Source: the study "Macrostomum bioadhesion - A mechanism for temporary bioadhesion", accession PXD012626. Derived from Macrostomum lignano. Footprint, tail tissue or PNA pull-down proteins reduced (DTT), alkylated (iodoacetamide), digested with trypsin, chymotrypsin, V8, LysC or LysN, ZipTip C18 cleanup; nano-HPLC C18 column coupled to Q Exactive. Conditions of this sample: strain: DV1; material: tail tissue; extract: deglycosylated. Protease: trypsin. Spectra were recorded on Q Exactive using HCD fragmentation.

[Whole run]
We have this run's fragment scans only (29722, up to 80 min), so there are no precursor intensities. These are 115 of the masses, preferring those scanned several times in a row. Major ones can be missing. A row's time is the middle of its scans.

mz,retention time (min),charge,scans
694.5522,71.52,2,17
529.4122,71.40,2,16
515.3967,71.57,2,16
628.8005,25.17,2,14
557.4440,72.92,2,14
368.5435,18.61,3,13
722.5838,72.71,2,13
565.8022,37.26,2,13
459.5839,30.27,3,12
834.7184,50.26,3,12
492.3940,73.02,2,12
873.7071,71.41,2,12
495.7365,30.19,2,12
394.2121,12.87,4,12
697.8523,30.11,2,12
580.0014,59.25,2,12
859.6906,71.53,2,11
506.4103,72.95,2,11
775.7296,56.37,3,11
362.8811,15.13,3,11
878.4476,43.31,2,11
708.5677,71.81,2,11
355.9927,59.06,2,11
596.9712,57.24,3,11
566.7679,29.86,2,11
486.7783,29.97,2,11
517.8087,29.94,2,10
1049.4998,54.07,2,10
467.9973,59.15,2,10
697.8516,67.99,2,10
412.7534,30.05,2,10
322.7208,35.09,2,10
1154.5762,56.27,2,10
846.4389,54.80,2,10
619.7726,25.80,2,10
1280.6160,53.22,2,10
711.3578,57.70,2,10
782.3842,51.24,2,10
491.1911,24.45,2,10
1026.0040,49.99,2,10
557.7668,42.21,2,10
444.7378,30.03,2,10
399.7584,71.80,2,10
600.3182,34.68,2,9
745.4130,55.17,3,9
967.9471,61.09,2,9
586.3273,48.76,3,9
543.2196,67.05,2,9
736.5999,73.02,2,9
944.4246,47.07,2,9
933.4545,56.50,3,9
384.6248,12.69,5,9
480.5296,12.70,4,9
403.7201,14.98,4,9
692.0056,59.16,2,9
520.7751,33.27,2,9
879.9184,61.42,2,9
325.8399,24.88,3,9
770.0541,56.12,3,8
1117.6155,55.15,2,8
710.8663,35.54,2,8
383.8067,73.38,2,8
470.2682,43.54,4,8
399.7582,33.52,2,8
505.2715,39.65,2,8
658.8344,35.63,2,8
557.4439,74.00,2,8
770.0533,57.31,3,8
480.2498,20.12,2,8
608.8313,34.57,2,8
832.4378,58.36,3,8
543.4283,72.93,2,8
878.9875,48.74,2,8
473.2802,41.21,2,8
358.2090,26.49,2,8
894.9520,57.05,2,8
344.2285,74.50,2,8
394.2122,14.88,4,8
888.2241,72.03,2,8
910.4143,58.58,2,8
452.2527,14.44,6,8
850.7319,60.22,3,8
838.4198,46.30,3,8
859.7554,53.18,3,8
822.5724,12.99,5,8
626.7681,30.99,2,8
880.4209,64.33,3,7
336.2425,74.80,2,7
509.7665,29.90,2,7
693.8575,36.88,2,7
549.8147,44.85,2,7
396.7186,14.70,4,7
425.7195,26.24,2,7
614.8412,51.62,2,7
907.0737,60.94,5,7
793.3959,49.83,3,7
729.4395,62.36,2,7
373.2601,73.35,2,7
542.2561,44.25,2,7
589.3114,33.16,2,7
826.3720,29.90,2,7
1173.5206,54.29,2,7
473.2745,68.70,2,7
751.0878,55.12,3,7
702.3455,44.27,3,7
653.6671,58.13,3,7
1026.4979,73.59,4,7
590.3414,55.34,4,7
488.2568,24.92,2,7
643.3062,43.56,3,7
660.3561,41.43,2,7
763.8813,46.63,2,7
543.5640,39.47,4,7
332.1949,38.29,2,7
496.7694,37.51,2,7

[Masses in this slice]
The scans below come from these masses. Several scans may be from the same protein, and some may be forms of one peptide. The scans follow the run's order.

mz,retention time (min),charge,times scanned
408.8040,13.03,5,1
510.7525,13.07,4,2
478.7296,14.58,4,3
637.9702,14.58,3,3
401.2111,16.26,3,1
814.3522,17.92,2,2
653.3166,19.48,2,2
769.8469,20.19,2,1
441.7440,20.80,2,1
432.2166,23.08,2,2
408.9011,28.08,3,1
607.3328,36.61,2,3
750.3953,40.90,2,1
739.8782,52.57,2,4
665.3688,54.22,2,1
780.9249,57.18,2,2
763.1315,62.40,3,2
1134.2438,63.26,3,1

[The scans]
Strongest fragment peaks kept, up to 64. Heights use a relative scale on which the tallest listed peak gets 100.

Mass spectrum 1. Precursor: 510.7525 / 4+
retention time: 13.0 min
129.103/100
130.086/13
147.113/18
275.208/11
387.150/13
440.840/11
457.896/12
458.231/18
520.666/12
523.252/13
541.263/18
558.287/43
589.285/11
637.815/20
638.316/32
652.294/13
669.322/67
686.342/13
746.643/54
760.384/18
Identified fragments: 147.11: y1; 275.21: y2; 760.38: y7; 589.29: y11^2; 637.82: y12^2; 686.34: y13^2; 457.90: y13^3; 541.26: b5; 669.32: b6; 129.10: y1-H2O; 130.09: y1-NH3; 523.25: b5-H2O; 652.29: b6-NH3; 387.15: internal PSSD; 458.23: y13^3 M+1
Matches:
1) KPAEDQPPSSDKPDSGEKK [90%]

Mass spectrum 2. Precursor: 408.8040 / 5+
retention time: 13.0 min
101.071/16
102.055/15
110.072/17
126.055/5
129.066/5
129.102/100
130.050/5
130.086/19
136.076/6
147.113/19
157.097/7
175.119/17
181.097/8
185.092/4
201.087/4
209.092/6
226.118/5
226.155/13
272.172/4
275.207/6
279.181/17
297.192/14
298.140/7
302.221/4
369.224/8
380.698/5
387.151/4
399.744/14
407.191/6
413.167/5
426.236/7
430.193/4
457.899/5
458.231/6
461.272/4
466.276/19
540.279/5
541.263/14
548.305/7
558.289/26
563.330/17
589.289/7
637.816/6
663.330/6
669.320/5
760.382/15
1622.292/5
Same neutral mass as scan 1, in a different charge state and at about the same time. Shared peaks include scan 1's b5, b6, y1, y2, y7, y11^2, y12^2 and y13^3.
Identified fragments: 147.11: y1; 275.21: y2; 461.27: y4; 548.31: y5; 663.33: y6; 760.38: y7; 380.70: y7^2; 589.29: y11^2; 637.82: y12^2; 457.90: y13^3; 226.16: b2; 297.19: b3; 426.24: b4; 541.26: b5; 669.32: b6; 129.10: y1-H2O; 130.09: y1-NH3; 279.18: b3-H2O; 298.14: internal PAE; 387.15: internal PSSD; 413.17: internal PAED; 101.07: imm Q; 102.06: imm E; 458.23: y13^3 M+1
Matches:
1) KPAEDQPPSSDKPDSGEKK [99%]

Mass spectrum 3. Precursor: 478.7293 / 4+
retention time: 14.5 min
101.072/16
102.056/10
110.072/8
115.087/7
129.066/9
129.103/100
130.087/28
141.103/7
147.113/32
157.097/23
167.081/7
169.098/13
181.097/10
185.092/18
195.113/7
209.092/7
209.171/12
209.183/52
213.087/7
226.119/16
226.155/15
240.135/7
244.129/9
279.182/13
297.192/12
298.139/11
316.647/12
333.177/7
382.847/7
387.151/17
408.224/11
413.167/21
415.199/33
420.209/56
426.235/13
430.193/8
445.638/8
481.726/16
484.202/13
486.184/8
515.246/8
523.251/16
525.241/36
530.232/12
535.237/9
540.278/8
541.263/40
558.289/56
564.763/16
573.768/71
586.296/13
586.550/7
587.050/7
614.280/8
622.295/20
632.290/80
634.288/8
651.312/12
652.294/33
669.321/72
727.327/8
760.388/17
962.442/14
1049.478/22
Relative to scan 1, this peptide measures about 128.09 Da lighter. The peaks in common include scan 1's b5, b6 and y1. Moved by the same mass, divided by the ion's charge: scan 1's y7 to 632.29 (y6 here), y11^2 to 525.24 (y10^2 here), y12^2 to 573.77 (y11^2 here), y13^2 to 622.30 (y12^2 here), y13^3 to 415.20 (y12^3 here).
Identified fragments: 147.11: y1; 333.18: y3; 420.21: y4; 535.24: y5; 632.29: y6; 316.65: y6^2; 760.39: y7; 962.44: y9; 481.73: y9^2; 1049.48: y10; 525.24: y10^2; 573.77: y11^2; 382.85: y11^3; 622.30: y12^2; 415.20: y12^3; 226.16: b2; 297.19: b3; 426.24: b4; 541.26: b5; 669.32: b6; 129.10: y1-H2O; 130.09: y1-NH3; 614.28: y6-H2O; 564.76: y11-H2O^2; 279.18: b3-H2O; 408.22: b4-H2O; 523.25: b5-H2O; 651.31: b6-H2O; 652.29: b6-NH3; 141.10: internal PA-CO; 157.10: internal PS-CO; 167.08: internal PS-H2O; 169.10: internal PA; 185.09: internal PS; 195.11: internal PP; 213.09: internal PD; 226.12: internal QP; 244.13: internal DK; 298.14: internal PAE; 387.15: internal PSSD; 413.17: internal PAED; 484.20: internal PPSSD; 486.18: internal PDSGE; 515.25: internal PSSDK; 101.07: imm Q; 102.06: imm E
Matches:
1) KPAEDQPPSSDKPDSGEK [99%]

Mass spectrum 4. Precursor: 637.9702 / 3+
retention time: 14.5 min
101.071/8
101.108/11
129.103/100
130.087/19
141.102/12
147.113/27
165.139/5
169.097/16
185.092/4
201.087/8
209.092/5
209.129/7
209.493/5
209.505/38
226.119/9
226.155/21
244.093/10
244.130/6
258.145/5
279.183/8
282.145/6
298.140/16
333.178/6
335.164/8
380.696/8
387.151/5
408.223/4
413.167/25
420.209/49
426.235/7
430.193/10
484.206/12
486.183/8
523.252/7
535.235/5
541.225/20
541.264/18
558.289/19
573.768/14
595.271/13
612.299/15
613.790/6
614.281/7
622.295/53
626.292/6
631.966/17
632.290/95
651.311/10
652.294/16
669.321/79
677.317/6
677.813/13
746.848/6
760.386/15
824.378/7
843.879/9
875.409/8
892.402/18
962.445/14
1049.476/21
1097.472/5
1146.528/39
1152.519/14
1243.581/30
The same neutral mass as scan 3, at another charge and at about the same time. Recurring here: that scan's y4, y5, y6, y7, y9, y10, y11^2 and y12^2.
Identified fragments: 147.11: y1; 333.18: y3; 420.21: y4; 535.24: y5; 632.29: y6; 760.39: y7; 380.70: y7^2; 875.41: y8; 962.45: y9; 1049.48: y10; 1146.53: y11; 573.77: y11^2; 1243.58: y12; 622.30: y12^2; 843.88: y16^2; 892.40: y17^2; 595.27: y17^3; 226.16: b2; 426.24: b4; 541.26: b5; 669.32: b6; 335.16: b6^2; 1152.52: b11; 746.85: b14^2; 129.10: y1-H2O; 130.09: y1-NH3; 258.15: y2-H2O; 614.28: y6-H2O; 677.32: y13-H2O^2; 677.81: y13-NH3^2; 209.13: b2-NH3; 279.18: b3-H2O; 408.22: b4-H2O; 523.25: b5-H2O; 651.31: b6-H2O; 652.29: b6-NH3; 101.11: a1; 631.97: p-H2O^3; 141.10: internal PA-CO; 169.10: internal PA; 185.09: internal PS; 201.09: internal AE; 226.12: internal QP; 244.09: internal DQ; 244.13: internal DK; 282.15: internal PPS; 298.14: internal PAE; 387.15: internal PSSD; 413.17: internal PAED; 484.21: internal PPSSD; 486.18: internal PDSGE; 541.23: internal PAEDQ; 612.30: internal PPSSDK; 101.07: imm Q
Matches:
1) KPAEDQPPSSDKPDSGEK [99%]

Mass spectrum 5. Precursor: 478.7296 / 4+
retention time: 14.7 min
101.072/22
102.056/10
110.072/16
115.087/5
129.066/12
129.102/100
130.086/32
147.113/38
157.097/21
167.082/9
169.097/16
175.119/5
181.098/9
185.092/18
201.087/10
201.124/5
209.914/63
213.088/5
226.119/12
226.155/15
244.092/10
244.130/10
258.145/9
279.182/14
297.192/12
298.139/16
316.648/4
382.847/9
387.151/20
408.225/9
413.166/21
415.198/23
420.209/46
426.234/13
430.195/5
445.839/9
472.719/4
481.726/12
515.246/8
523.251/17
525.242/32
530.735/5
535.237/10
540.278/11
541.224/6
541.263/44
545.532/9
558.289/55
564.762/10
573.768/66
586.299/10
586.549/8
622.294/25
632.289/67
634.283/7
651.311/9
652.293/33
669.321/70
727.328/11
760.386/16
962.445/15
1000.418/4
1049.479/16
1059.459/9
The same neutral mass as scan 4, at another charge and at about the same time. Recurring here: scan 4's y4, y5, y6, y7, y9, y10, y11^2 and y12^2.
Identified fragments: 147.11: y1; 420.21: y4; 535.24: y5; 632.29: y6; 316.65: y6^2; 760.39: y7; 962.45: y9; 481.73: y9^2; 1049.48: y10; 525.24: y10^2; 573.77: y11^2; 382.85: y11^3; 622.29: y12^2; 415.20: y12^3; 226.16: b2; 297.19: b3; 426.23: b4; 541.26: b5; 669.32: b6; 129.10: y1-H2O; 130.09: y1-NH3; 258.15: y2-H2O; 472.72: y9-H2O^2; 564.76: y11-H2O^2; 279.18: b3-H2O; 408.23: b4-H2O; 523.25: b5-H2O; 651.31: b6-H2O; 652.29: b6-NH3; 157.10: internal PS-CO; 167.08: internal PS-H2O; 169.10: internal PA; 185.09: internal PS; 201.09: internal AE; 213.09: internal PD; 226.12: internal QP; 244.09: internal DQ; 244.13: internal DK; 298.14: internal PAE; 387.15: internal PSSD; 413.17: internal PAED; 515.25: internal PSSDK; 541.22: internal PAEDQ; 101.07: imm Q; 102.06: imm E
Matches:
1) KPAEDQPPSSDKPDSGEK [99%]

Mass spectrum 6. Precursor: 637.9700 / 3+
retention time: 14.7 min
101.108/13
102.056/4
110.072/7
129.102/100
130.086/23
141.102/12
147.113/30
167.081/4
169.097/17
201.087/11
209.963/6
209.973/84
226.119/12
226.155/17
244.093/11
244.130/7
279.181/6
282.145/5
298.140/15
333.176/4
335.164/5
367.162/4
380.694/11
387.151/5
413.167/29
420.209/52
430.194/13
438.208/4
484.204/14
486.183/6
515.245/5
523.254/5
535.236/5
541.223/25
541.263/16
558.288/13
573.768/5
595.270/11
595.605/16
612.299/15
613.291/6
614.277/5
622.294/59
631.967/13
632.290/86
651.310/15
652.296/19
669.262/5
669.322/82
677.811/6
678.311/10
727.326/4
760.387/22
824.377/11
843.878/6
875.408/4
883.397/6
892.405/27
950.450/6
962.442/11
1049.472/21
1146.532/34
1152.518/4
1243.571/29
The same neutral mass as scan 3, at another charge and at about the same time. The peaks in common include that scan's y4, y5, y6, y7, y9, y10, y11^2 and y12^2.
Identified fragments: 147.11: y1; 333.18: y3; 420.21: y4; 535.24: y5; 632.29: y6; 760.39: y7; 380.69: y7^2; 875.41: y8; 438.21: y8^2; 962.44: y9; 1049.47: y10; 1146.53: y11; 573.77: y11^2; 1243.57: y12; 622.29: y12^2; 843.88: y16^2; 892.41: y17^2; 595.27: y17^3; 226.16: b2; 541.26: b5; 669.32: b6; 335.16: b6^2; 950.45: b9; 1152.52: b11; 883.40: b17^2; 129.10: y1-H2O; 130.09: y1-NH3; 614.28: y6-H2O; 613.29: y12-H2O^2; 677.81: y13-NH3^2; 279.18: b3-H2O; 523.25: b5-H2O; 651.31: b6-H2O; 652.30: b6-NH3; 101.11: a1; 631.97: p-H2O^3; 141.10: internal PA-CO; 169.10: internal PA; 201.09: internal AE; 226.12: internal QP; 244.09: internal DQ; 244.13: internal DK; 282.15: internal PPS; 298.14: internal PAE; 387.15: internal PSSD; 413.17: internal PAED; 484.20: internal PPSSD; 486.18: internal PDSGE; 515.25: internal PSSDK; 541.22: internal PAEDQ; 612.30: internal PPSSDK; 102.06: imm E; 595.61: y17^3 M+1; 678.31: y13-NH3^2 M+1
Matches:
1) KPAEDQPPSSDKPDSGEK [99%]

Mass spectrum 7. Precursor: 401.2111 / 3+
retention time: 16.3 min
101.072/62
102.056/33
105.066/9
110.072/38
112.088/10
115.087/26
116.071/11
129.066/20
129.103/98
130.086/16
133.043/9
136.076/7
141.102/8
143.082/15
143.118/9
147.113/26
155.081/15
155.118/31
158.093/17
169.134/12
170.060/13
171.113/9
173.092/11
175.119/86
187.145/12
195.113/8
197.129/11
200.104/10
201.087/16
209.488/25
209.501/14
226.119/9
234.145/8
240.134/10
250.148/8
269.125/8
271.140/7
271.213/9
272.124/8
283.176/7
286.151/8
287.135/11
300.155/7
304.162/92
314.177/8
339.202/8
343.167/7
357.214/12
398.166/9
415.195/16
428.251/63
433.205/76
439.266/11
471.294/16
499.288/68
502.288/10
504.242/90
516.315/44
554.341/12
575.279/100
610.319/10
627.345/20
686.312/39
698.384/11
Identified fragments: 175.12: y1; 304.16: y2; 433.21: y3; 504.24: y4; 575.28: y5; 357.21: b3; 428.25: b4; 499.29: b5; 250.15: b5^2; 627.35: b6; 314.18: b6^2; 698.38: b7; 158.09: y1-NH3; 286.15: y2-H2O; 287.14: y2-NH3; 415.20: y3-H2O; 686.31: y6-NH3; 343.17: y6-H2O^2; 339.20: b3-H2O; 610.32: b6-NH3; 471.29: a5; 115.09: internal AA-CO; 143.08: internal AA; 173.09: internal EA-CO; 200.10: internal AQ; 201.09: internal EA; 271.14: internal AAQ; 272.12: internal EAA; 300.16: internal VEA; 101.07: imm Q; 102.06: imm E; 112.09: imm R-NH3
Matches:
1) KVEAAQAAEER [99%]

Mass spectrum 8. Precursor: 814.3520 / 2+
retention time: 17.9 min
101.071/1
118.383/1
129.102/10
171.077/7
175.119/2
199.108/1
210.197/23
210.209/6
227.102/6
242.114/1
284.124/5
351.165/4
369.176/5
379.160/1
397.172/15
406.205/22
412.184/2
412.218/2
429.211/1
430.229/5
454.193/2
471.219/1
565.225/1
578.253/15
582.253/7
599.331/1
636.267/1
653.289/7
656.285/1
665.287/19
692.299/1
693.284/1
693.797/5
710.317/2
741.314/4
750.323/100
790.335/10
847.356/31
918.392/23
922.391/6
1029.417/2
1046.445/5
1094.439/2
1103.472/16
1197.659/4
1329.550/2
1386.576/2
Identified fragments: 175.12: y1; 406.21: y4; 578.25: y6; 693.28: y7; 790.34: y8; 847.36: y9; 918.39: y10; 1046.45: y11; 1103.47: y12; 665.29: y14^2; 693.80: y15^2; 750.32: y16^2; 242.11: b3; 582.25: b7; 710.32: b8; 1029.42: y11-NH3; 656.29: y14-H2O^2; 741.31: y16-H2O^2; 692.30: b8-H2O; 101.07: a2; 171.08: internal P(+15.99)G; 199.11: internal PE-CO; 227.10: internal PE; 284.12: internal GPE; 397.17: internal P(+15.99)GPE; 412.18: internal PEGQ; 454.19: internal P(+15.99)GPEG
Matches:
1) GAP(+15.99)GPEGQAGPDGDSGSR [90%]

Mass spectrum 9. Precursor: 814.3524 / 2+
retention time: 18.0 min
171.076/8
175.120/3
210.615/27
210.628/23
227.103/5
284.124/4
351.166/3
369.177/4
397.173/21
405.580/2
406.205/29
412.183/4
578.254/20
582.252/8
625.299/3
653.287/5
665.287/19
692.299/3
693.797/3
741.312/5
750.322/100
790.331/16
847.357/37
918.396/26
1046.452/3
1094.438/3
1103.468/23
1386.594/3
The same precursor as scan 8 and at about the same time. Recurring here: that scan's y8, y9, y10, y11, y12, y14^2, y15^2 and y16^2.
Identified fragments: 175.12: y1; 406.21: y4; 578.25: y6; 790.33: y8; 847.36: y9; 918.40: y10; 1046.45: y11; 1103.47: y12; 665.29: y14^2; 1386.59: y15; 693.80: y15^2; 750.32: y16^2; 582.25: b7; 741.31: y16-H2O^2; 692.30: b8-H2O; 171.08: internal P(+15.99)G; 227.10: internal PE; 284.12: internal GPE; 397.17: internal P(+15.99)GPE; 412.18: internal PEGQ
Matches:
1) GAP(+15.99)GPEGQAGPDGDSGSR [75%]

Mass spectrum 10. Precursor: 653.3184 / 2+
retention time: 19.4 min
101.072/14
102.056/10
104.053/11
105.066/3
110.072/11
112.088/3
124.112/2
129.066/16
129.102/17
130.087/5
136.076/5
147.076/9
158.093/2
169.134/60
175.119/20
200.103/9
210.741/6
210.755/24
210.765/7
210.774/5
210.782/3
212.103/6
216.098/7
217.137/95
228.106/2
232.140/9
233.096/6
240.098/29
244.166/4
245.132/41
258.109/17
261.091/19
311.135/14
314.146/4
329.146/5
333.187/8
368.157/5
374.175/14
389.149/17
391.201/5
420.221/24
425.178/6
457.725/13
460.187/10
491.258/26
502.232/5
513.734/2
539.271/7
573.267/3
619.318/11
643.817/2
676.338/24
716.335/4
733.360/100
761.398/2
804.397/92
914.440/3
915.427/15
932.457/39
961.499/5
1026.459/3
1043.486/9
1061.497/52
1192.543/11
Identified fragments: 175.12: y1; 232.14: y2; 333.19: y3; 420.22: y4; 491.26: y5; 619.32: y6; 676.34: y7; 733.36: y8; 804.40: y9; 932.46: y10; 1061.50: y11; 1192.54: y12; 245.13: b2; 374.18: b3; 502.23: b4; 573.27: b5; 158.09: y1-NH3; 716.34: y8-NH3; 914.44: y10-H2O; 915.43: y10-NH3; 457.73: y10-H2O^2; 1043.49: y11-H2O; 217.14: a2; 129.07: internal AG; 200.10: internal QA; 233.10: internal ME-CO; 240.10: internal EQ-H2O; 258.11: internal EQ; 261.09: internal ME; 311.14: internal EQA-H2O; 314.15: internal QAGG; 329.15: internal EQA; 389.15: internal MEQ; 460.19: internal MEQA; 101.07: imm Q; 102.06: imm E; 104.05: imm M; 112.09: imm R-NH3
Matches:
1) IMEQAGGQASTGR [99%]

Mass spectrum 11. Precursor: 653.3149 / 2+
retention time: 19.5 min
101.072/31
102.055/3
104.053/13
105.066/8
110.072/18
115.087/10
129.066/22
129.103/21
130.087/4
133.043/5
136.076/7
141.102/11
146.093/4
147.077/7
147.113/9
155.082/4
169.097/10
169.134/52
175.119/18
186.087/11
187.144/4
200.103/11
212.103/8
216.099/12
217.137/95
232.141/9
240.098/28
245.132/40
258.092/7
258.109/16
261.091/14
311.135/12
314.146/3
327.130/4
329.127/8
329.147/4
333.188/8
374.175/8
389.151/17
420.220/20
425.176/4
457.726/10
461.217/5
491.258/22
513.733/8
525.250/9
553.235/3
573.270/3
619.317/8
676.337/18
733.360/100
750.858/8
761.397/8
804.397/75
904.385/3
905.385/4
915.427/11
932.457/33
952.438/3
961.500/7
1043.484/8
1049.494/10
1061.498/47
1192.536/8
The same precursor as scan 10 and at about the same time. The peaks in common include scan 10's y5, y6, y7, y8, y9, y10, y11 and y12.
Identified fragments: 175.12: y1; 232.14: y2; 333.19: y3; 420.22: y4; 491.26: y5; 619.32: y6; 676.34: y7; 733.36: y8; 804.40: y9; 932.46: y10; 1061.50: y11; 1192.54: y12; 245.13: b2; 374.18: b3; 573.27: b5; 915.43: y10-NH3; 457.73: y10-H2O^2; 1043.48: y11-H2O; 217.14: a2; 129.07: internal AG; 186.09: internal GQ; 200.10: internal QA; 240.10: internal EQ-H2O; 258.11: internal EQ; 261.09: internal ME; 311.14: internal EQA-H2O; 314.15: internal QAGG; 329.15: internal EQA; 389.15: internal MEQ; 101.07: imm Q; 102.06: imm E; 104.05: imm M
Matches:
1) IMEQAGGQASTGR [99%]

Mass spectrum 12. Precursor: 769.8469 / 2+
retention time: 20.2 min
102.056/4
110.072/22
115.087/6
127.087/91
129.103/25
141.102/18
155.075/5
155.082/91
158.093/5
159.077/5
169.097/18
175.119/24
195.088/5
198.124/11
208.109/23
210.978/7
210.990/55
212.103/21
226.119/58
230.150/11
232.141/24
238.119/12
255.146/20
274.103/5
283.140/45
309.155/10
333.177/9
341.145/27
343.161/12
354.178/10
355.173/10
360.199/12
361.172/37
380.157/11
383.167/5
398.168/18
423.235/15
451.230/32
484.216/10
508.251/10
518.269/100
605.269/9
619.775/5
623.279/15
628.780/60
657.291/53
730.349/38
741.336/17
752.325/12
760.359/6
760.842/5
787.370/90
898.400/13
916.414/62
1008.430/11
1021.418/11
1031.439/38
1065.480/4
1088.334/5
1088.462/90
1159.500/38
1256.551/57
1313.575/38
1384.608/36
Identified fragments: 175.12: y1; 232.14: y2; 360.20: y3; 518.27: y5; 730.35: y7; 787.37: y8; 916.41: y9; 1031.44: y10; 1088.46: y11; 1159.50: y12; 1256.55: y13; 628.78: y13^2; 1313.58: y14; 657.29: y14^2; 1384.61: y15; 741.34: y16^2; 155.08: b2; 226.12: b3; 283.14: b4; 451.23: b6; 508.25: b7; 623.28: b8; 752.33: b9; 1021.42: b12; 158.09: y1-NH3; 898.40: y9-H2O; 619.78: y13-H2O^2; 208.11: b3-H2O; 605.27: b8-H2O; 127.09: a2; 198.12: a3; 255.15: a4; 423.24: a6; 760.84: p-H2O^2; 141.10: internal PA-CO; 159.08: internal GT; 169.10: internal PA; 274.10: internal N(+0.98)GT; 341.15: internal PAGD; 102.06: imm E
Matches:
1) GPAGPAGDEGPN(+0.98)GTQGR [98%]

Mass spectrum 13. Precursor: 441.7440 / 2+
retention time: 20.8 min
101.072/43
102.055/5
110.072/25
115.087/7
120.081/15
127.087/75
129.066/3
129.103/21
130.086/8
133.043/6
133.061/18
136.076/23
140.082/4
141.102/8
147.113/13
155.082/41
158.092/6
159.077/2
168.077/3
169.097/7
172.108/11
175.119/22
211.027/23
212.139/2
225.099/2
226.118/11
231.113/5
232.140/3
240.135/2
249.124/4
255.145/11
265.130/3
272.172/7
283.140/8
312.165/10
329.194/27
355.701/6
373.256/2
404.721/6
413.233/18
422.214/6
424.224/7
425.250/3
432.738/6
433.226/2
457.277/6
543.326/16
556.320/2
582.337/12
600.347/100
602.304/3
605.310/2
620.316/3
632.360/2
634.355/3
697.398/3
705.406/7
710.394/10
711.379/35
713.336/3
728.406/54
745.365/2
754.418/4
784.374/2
Identified fragments: 175.12: y1; 272.17: y2; 329.19: y3; 543.33: y5; 600.35: y6; 728.41: y7; 413.23: y8^2; 155.08: b2; 283.14: b3; 158.09: y1-NH3; 312.17: y3-NH3; 425.25: y4-NH3; 582.34: y6-H2O; 710.39: y7-H2O; 711.38: y7-NH3; 355.70: y7-H2O^2; 404.72: y8-NH3^2; 265.13: b3-H2O; 127.09: a2; 255.15: a3; 432.74: p-H2O^2; 433.23: p-NH3^2; 159.08: internal GT; 226.12: internal PQ; 101.07: imm Q
Matches:
1) GPQGTLGPR [99%]

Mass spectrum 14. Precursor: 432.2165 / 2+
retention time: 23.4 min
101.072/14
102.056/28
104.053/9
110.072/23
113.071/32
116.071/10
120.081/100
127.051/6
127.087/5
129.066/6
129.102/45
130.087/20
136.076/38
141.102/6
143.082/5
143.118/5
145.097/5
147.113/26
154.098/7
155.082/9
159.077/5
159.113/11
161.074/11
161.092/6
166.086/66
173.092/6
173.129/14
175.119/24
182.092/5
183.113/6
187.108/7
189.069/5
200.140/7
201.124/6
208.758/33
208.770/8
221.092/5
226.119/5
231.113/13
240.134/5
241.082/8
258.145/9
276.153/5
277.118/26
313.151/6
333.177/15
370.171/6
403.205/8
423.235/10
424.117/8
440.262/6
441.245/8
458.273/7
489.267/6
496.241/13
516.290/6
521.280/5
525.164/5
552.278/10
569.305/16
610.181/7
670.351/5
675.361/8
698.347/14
Identified fragments: 166.09: y1; 200.14: b2; 441.25: b5; 569.31: b6; 698.35: b7; 277.12: y2-H2O; 183.11: b2-NH3; 240.13: b3-NH3; 423.24: b5-H2O; 552.28: b6-NH3; 276.15: b6-H2O^2; 670.35: a7; 226.12: internal AGP; 313.15: internal PSQ; 370.17: internal GPSQ; 101.07: imm Q; 102.06: imm E; 120.08: imm F
Matches:
1) KAGPSQEF [75%]

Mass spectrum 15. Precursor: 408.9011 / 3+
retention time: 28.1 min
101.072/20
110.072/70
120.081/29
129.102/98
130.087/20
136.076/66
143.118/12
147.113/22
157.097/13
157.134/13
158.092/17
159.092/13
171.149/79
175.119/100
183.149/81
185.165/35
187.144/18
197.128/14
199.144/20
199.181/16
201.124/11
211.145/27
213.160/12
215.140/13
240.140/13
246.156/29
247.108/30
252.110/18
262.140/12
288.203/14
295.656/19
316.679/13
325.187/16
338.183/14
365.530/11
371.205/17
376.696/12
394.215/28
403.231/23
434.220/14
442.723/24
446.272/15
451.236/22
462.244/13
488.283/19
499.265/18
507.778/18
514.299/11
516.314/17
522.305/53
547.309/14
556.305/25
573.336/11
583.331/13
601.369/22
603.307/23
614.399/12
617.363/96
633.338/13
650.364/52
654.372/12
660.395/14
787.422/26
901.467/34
Identified fragments: 175.12: y1; 338.18: y2; 522.31: y4; 650.36: y5; 787.42: y6; 394.22: y6^2; 901.47: y7; 451.24: y7^2; 507.78: y8^2; 556.31: y9^2; 371.21: y9^3; 211.15: b2; 158.09: y1-NH3; 633.34: y5-NH3; 442.72: y7-NH3^2; 499.27: y8-NH3^2; 183.15: a2; 252.11: internal NH; 325.19: internal PIN; 462.24: internal PINH; 101.07: imm Q; 110.07: imm H; 136.08: imm Y
Matches:
1) LPINHQIAYR [99%]

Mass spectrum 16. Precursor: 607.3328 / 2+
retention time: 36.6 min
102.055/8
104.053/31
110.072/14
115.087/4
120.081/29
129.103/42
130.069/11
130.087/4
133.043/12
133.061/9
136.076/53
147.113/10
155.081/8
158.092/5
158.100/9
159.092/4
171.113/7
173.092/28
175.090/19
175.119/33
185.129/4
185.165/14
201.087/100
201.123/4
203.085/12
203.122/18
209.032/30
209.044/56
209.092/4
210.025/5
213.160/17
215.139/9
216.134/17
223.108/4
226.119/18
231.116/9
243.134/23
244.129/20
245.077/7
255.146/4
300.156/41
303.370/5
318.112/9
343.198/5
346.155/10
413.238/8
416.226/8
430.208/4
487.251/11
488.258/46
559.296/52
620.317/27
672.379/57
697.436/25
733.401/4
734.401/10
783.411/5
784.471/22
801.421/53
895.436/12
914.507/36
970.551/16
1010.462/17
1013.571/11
Identified fragments: 175.12: y1; 488.26: y5; 559.30: y6; 672.38: y7; 801.42: y8; 914.51: y9; 1013.57: y10; 201.09: b2; 300.16: b3; 413.24: b4; 158.09: y1-NH3; 173.09: a2; 102.06: imm E
Matches:
1) AEVLELAGNAAR [99%]

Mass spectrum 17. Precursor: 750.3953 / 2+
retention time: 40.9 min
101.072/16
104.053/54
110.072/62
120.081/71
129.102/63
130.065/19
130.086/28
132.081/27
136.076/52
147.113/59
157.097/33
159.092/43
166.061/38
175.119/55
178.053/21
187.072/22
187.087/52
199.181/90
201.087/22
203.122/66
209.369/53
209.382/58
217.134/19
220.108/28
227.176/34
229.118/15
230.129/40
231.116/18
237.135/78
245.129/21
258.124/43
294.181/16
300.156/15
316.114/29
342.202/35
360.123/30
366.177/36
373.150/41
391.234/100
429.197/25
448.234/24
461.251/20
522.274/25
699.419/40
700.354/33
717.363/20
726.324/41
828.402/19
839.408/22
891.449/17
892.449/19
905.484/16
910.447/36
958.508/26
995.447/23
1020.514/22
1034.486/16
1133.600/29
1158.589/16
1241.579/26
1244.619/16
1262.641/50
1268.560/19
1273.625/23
Identified fragments: 147.11: y1; 461.25: y3; 717.36: y5; 958.51: y7; 1158.59: y9; 1273.63: y10; 227.18: b2; 342.20: b3; 129.10: y1-H2O; 130.09: y1-NH3; 828.40: y6-NH3; 199.18: a2; 101.07: imm Q; 159.09: imm W
Matches:
1) LLDAEIQQQWQK [99%]

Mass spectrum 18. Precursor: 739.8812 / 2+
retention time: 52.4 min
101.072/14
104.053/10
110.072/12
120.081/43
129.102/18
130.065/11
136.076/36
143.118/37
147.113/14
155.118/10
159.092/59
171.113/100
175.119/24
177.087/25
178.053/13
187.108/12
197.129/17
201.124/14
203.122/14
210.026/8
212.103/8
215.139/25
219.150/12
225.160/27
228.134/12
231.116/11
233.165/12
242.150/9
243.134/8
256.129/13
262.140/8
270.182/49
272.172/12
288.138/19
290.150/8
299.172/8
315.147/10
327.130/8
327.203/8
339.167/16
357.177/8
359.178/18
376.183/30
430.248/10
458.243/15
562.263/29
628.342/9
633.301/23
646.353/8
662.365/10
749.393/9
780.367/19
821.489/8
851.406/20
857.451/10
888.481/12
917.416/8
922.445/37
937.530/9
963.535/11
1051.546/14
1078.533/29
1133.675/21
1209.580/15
Identified fragments: 175.12: y1; 646.35: y6; 888.48: y8; 1051.55: y9; 243.13: b2; 357.18: b3; 628.34: y6-H2O; 339.17: b3-H2O; 215.14: a2; 136.08: imm Y
Matches:
1) EINAYLEDVISGR [90%]

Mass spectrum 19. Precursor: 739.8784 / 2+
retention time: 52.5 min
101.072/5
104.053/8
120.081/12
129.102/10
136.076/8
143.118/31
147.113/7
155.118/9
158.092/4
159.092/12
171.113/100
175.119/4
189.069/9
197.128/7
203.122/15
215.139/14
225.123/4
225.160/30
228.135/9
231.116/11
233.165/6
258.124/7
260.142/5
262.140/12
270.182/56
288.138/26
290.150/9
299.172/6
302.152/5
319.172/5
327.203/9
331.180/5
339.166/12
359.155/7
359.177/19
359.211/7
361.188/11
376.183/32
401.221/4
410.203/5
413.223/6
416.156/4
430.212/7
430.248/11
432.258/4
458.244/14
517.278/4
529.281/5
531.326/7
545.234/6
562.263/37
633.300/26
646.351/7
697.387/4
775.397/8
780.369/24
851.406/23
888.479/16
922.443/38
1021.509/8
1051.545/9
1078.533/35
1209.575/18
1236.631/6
Same precursor as scan 18 and at about the same time. Recurring here: that scan's y1, y6, y8 and y9.
Identified fragments: 175.12: y1; 319.17: y3; 432.26: y4; 531.33: y5; 646.35: y6; 775.40: y7; 888.48: y8; 1051.55: y9; 1236.63: y11; 158.09: y1-NH3; 225.12: b2-H2O; 339.17: b3-H2O; 410.20: b4-H2O; 215.14: a2; 136.08: imm Y
Matches:
1) EINAYLEDVISGR [90%]

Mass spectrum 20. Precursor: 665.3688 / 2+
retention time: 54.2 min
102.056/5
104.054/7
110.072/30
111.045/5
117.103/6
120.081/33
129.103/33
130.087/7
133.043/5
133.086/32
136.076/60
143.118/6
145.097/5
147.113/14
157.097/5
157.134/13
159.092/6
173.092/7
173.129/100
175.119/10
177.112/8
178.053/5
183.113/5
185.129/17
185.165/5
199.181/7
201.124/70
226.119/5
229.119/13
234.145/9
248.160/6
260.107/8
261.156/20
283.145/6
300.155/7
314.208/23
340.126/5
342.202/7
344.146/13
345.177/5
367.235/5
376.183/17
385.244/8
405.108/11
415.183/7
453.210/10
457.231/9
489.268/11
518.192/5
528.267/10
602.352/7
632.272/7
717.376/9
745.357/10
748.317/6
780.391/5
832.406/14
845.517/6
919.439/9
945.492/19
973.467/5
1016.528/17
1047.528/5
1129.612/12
Identified fragments: 147.11: y1; 261.16: y2; 376.18: y3; 489.27: y4; 602.35: y5; 717.38: y6; 832.41: y7; 945.49: y8; 1016.53: y9; 1129.61: y10; 201.12: b2; 314.21: b3; 385.24: b4; 129.10: y1-H2O; 130.09: y1-NH3; 183.11: b2-H2O; 367.24: b4-H2O; 173.13: a2; 157.13: internal LA-CO; 185.13: internal LA; 229.12: internal LD; 300.16: internal ALD; 342.20: internal DLI; 344.15: internal LDD; 415.18: internal ALDD; 457.23: internal LDDL
Matches:
1) SILALDDLIDNK [99%]

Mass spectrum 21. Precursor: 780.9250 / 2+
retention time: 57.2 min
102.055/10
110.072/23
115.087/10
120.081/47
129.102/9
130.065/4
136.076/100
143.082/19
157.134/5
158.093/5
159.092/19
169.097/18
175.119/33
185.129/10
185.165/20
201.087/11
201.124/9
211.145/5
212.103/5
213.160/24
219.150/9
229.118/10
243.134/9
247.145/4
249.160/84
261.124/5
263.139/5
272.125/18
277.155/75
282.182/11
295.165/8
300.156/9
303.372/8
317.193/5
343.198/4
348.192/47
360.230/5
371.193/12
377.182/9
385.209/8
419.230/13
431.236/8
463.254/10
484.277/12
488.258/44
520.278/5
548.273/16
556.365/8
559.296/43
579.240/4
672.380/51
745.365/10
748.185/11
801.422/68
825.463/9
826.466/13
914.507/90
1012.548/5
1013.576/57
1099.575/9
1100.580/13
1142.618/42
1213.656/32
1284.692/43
Against scan 16, the neutral mass is about 347.18 Da heavier. The peaks in common include that scan's y1, y5, y6, y7, y8, y9 and y10. Shifted by that mass: that scan's b2 to 548.27 (b5 here).
Identified fragments: 175.12: y1; 317.19: y3; 431.24: y4; 488.26: y5; 559.30: y6; 672.38: y7; 801.42: y8; 914.51: y9; 1013.58: y10; 1142.62: y11; 1213.66: y12; 1284.69: y13; 277.16: b2; 348.19: b3; 419.23: b4; 548.27: b5; 158.09: y1-NH3; 249.16: a2; 520.28: a5; 115.09: internal AA-CO; 143.08: internal AA; 157.13: internal LA-CO; 185.13: internal LA; 185.17: internal VL-CO; 201.09: internal AE; 201.12: internal EV-CO; 213.16: internal VL; 229.12: internal EV; 243.13: internal LE; 272.13: internal AAE; 300.16: internal AEV; 371.19: internal AAEV; 385.21: internal LAAE; 102.06: imm E; 136.08: imm Y
Matches:
1) YLAAEVLELAGNAAR [99%]

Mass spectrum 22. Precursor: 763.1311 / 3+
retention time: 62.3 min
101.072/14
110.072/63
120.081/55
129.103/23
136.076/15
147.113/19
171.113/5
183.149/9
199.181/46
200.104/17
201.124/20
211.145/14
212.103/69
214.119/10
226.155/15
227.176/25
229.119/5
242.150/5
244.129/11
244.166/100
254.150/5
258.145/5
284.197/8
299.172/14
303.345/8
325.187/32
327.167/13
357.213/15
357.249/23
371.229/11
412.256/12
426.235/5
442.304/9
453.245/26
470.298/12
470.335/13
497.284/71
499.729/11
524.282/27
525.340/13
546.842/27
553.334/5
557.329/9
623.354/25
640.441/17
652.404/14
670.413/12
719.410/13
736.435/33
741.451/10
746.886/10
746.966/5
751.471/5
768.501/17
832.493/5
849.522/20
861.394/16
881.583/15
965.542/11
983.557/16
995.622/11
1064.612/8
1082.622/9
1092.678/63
Identified fragments: 147.11: y1; 244.17: y2; 357.25: y3; 470.34: y4; 640.44: y6; 768.50: y7; 881.58: y8; 995.62: y9; 1092.68: y10; 546.84: y10^2; 227.18: b2; 371.23: b4; 470.30: b5; 670.41: b7; 741.45: b8; 983.56: b11; 1082.62: b12; 129.10: y1-H2O; 226.16: y2-H2O; 751.47: y7-NH3; 553.33: b6-H2O; 652.40: b7-H2O; 965.54: b11-H2O; 1064.61: b12-H2O; 199.18: a2; 442.30: a5; 214.12: internal GGV; 244.13: internal SGV; 258.15: internal LSG; 284.20: internal AVL; 299.17: internal VAQ; 325.19: internal LPN; 357.21: internal LSGV; 412.26: internal IQAV; 453.25: internal PNIQ; 524.28: internal PNIQA; 623.35: internal PNIQAV; 101.07: imm Q
Matches:
1) LLSGVTVAQGGVLPNIQAVLLPK [99%]

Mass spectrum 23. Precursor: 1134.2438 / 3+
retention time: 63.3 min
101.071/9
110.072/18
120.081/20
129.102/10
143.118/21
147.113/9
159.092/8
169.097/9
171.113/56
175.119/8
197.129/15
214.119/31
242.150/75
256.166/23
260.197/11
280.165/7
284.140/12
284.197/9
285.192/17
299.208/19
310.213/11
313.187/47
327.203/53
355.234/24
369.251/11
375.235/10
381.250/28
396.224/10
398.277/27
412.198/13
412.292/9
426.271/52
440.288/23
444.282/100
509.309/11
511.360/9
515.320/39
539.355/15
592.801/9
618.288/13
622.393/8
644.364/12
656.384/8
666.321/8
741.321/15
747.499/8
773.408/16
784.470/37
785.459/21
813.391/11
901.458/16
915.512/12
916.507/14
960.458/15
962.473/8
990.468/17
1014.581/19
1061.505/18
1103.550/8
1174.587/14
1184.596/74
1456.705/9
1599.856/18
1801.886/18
Identified fragments: none
Matches: no reliable match

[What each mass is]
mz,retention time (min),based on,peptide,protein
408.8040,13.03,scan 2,KPAEDQPPSSDKPDSGEKK,MPN domain-containing protein (A0A267FRP6)
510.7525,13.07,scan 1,KPAEDQPPSSDKPDSGEKK,MPN domain-containing protein (A0A267FRP6)
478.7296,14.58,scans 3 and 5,KPAEDQPPSSDKPDSGEK,MPN domain-containing protein (A0A267FRP6)
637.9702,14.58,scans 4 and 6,KPAEDQPPSSDKPDSGEK,MPN domain-containing protein (A0A267FRP6)
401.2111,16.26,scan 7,KVEAAQAAEER,Cilia- and flagella-associated protein 53 (A0A267DJG8)
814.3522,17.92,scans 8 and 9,GAP(+15.99)GPEGQAGPDGDSGSR,VWFC domain-containing protein (A0A1I8GRY2)
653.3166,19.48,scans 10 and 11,IMEQAGGQASTGR,"Fructose-1,6-bisphosphatase isozyme 2 (A0A1I8HX50)"
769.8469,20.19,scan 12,GPAGPAGDEGPN(+0.98)GTQGR,VWFC domain-containing protein (A0A1I8GRY2)
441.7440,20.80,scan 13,GPQGTLGPR,VWFC domain-containing protein (A0A1I8GRY2)
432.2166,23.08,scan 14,KAGPSQEF (uncertain),"Histone H2A (A0A267DYZ3), if the peptide is right"
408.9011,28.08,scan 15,LPINHQIAYR,MPN domain-containing protein (A0A267FRP6)
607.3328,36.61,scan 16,AEVLELAGNAAR,Histone H2A (A0A267DYZ3)
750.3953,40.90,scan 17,LLDAEIQQQWQK,Cilia- and flagella-associated protein 53 (A0A267DJG8)
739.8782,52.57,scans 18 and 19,EINAYLEDVISGR,MPN domain-containing protein (A0A267FRP6)
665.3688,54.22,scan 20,SILALDDLIDNK,MPN domain-containing protein (A0A267FRP6)
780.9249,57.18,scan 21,YLAAEVLELAGNAAR,Histone H2A (A0A267DYZ3)
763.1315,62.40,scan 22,LLSGVTVAQGGVLPNIQAVLLPK,a variant or close relative of Histone H2A (A0A267DYZ3)
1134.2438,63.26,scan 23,unknown,-

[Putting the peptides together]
- Scans 1, 2, 3, 4, 5, 6, 15, 18, 19 and 20: 5 peptides of MPN domain-containing protein (BOX15_Mlig014975g3, A0A267FRP6). These scans cover residues 261-283, 322-333 and 369-387 of its 388 residues.
- Scans 7 and 17: 2 peptides of Cilia- and flagella-associated protein 53 (BOX15_Mlig024162g3, A0A267DJG8). These scans cover residues 289-299 and 385-396 of its 537 residues.
- Scans 8, 12 and 13: 3 peptides of VWFC domain-containing protein (A0A1I8GRY2). These scans cover residues 376-393, 899-907 and 959-975 of its 1300 residues. Scan 9 may belong here too.
- Scans 16, 21 and 22: 3 peptides of Histone H2A (BOX15_Mlig008866g1, A0A267DYZ3) or of its close relatives. Scan 14 may belong here too.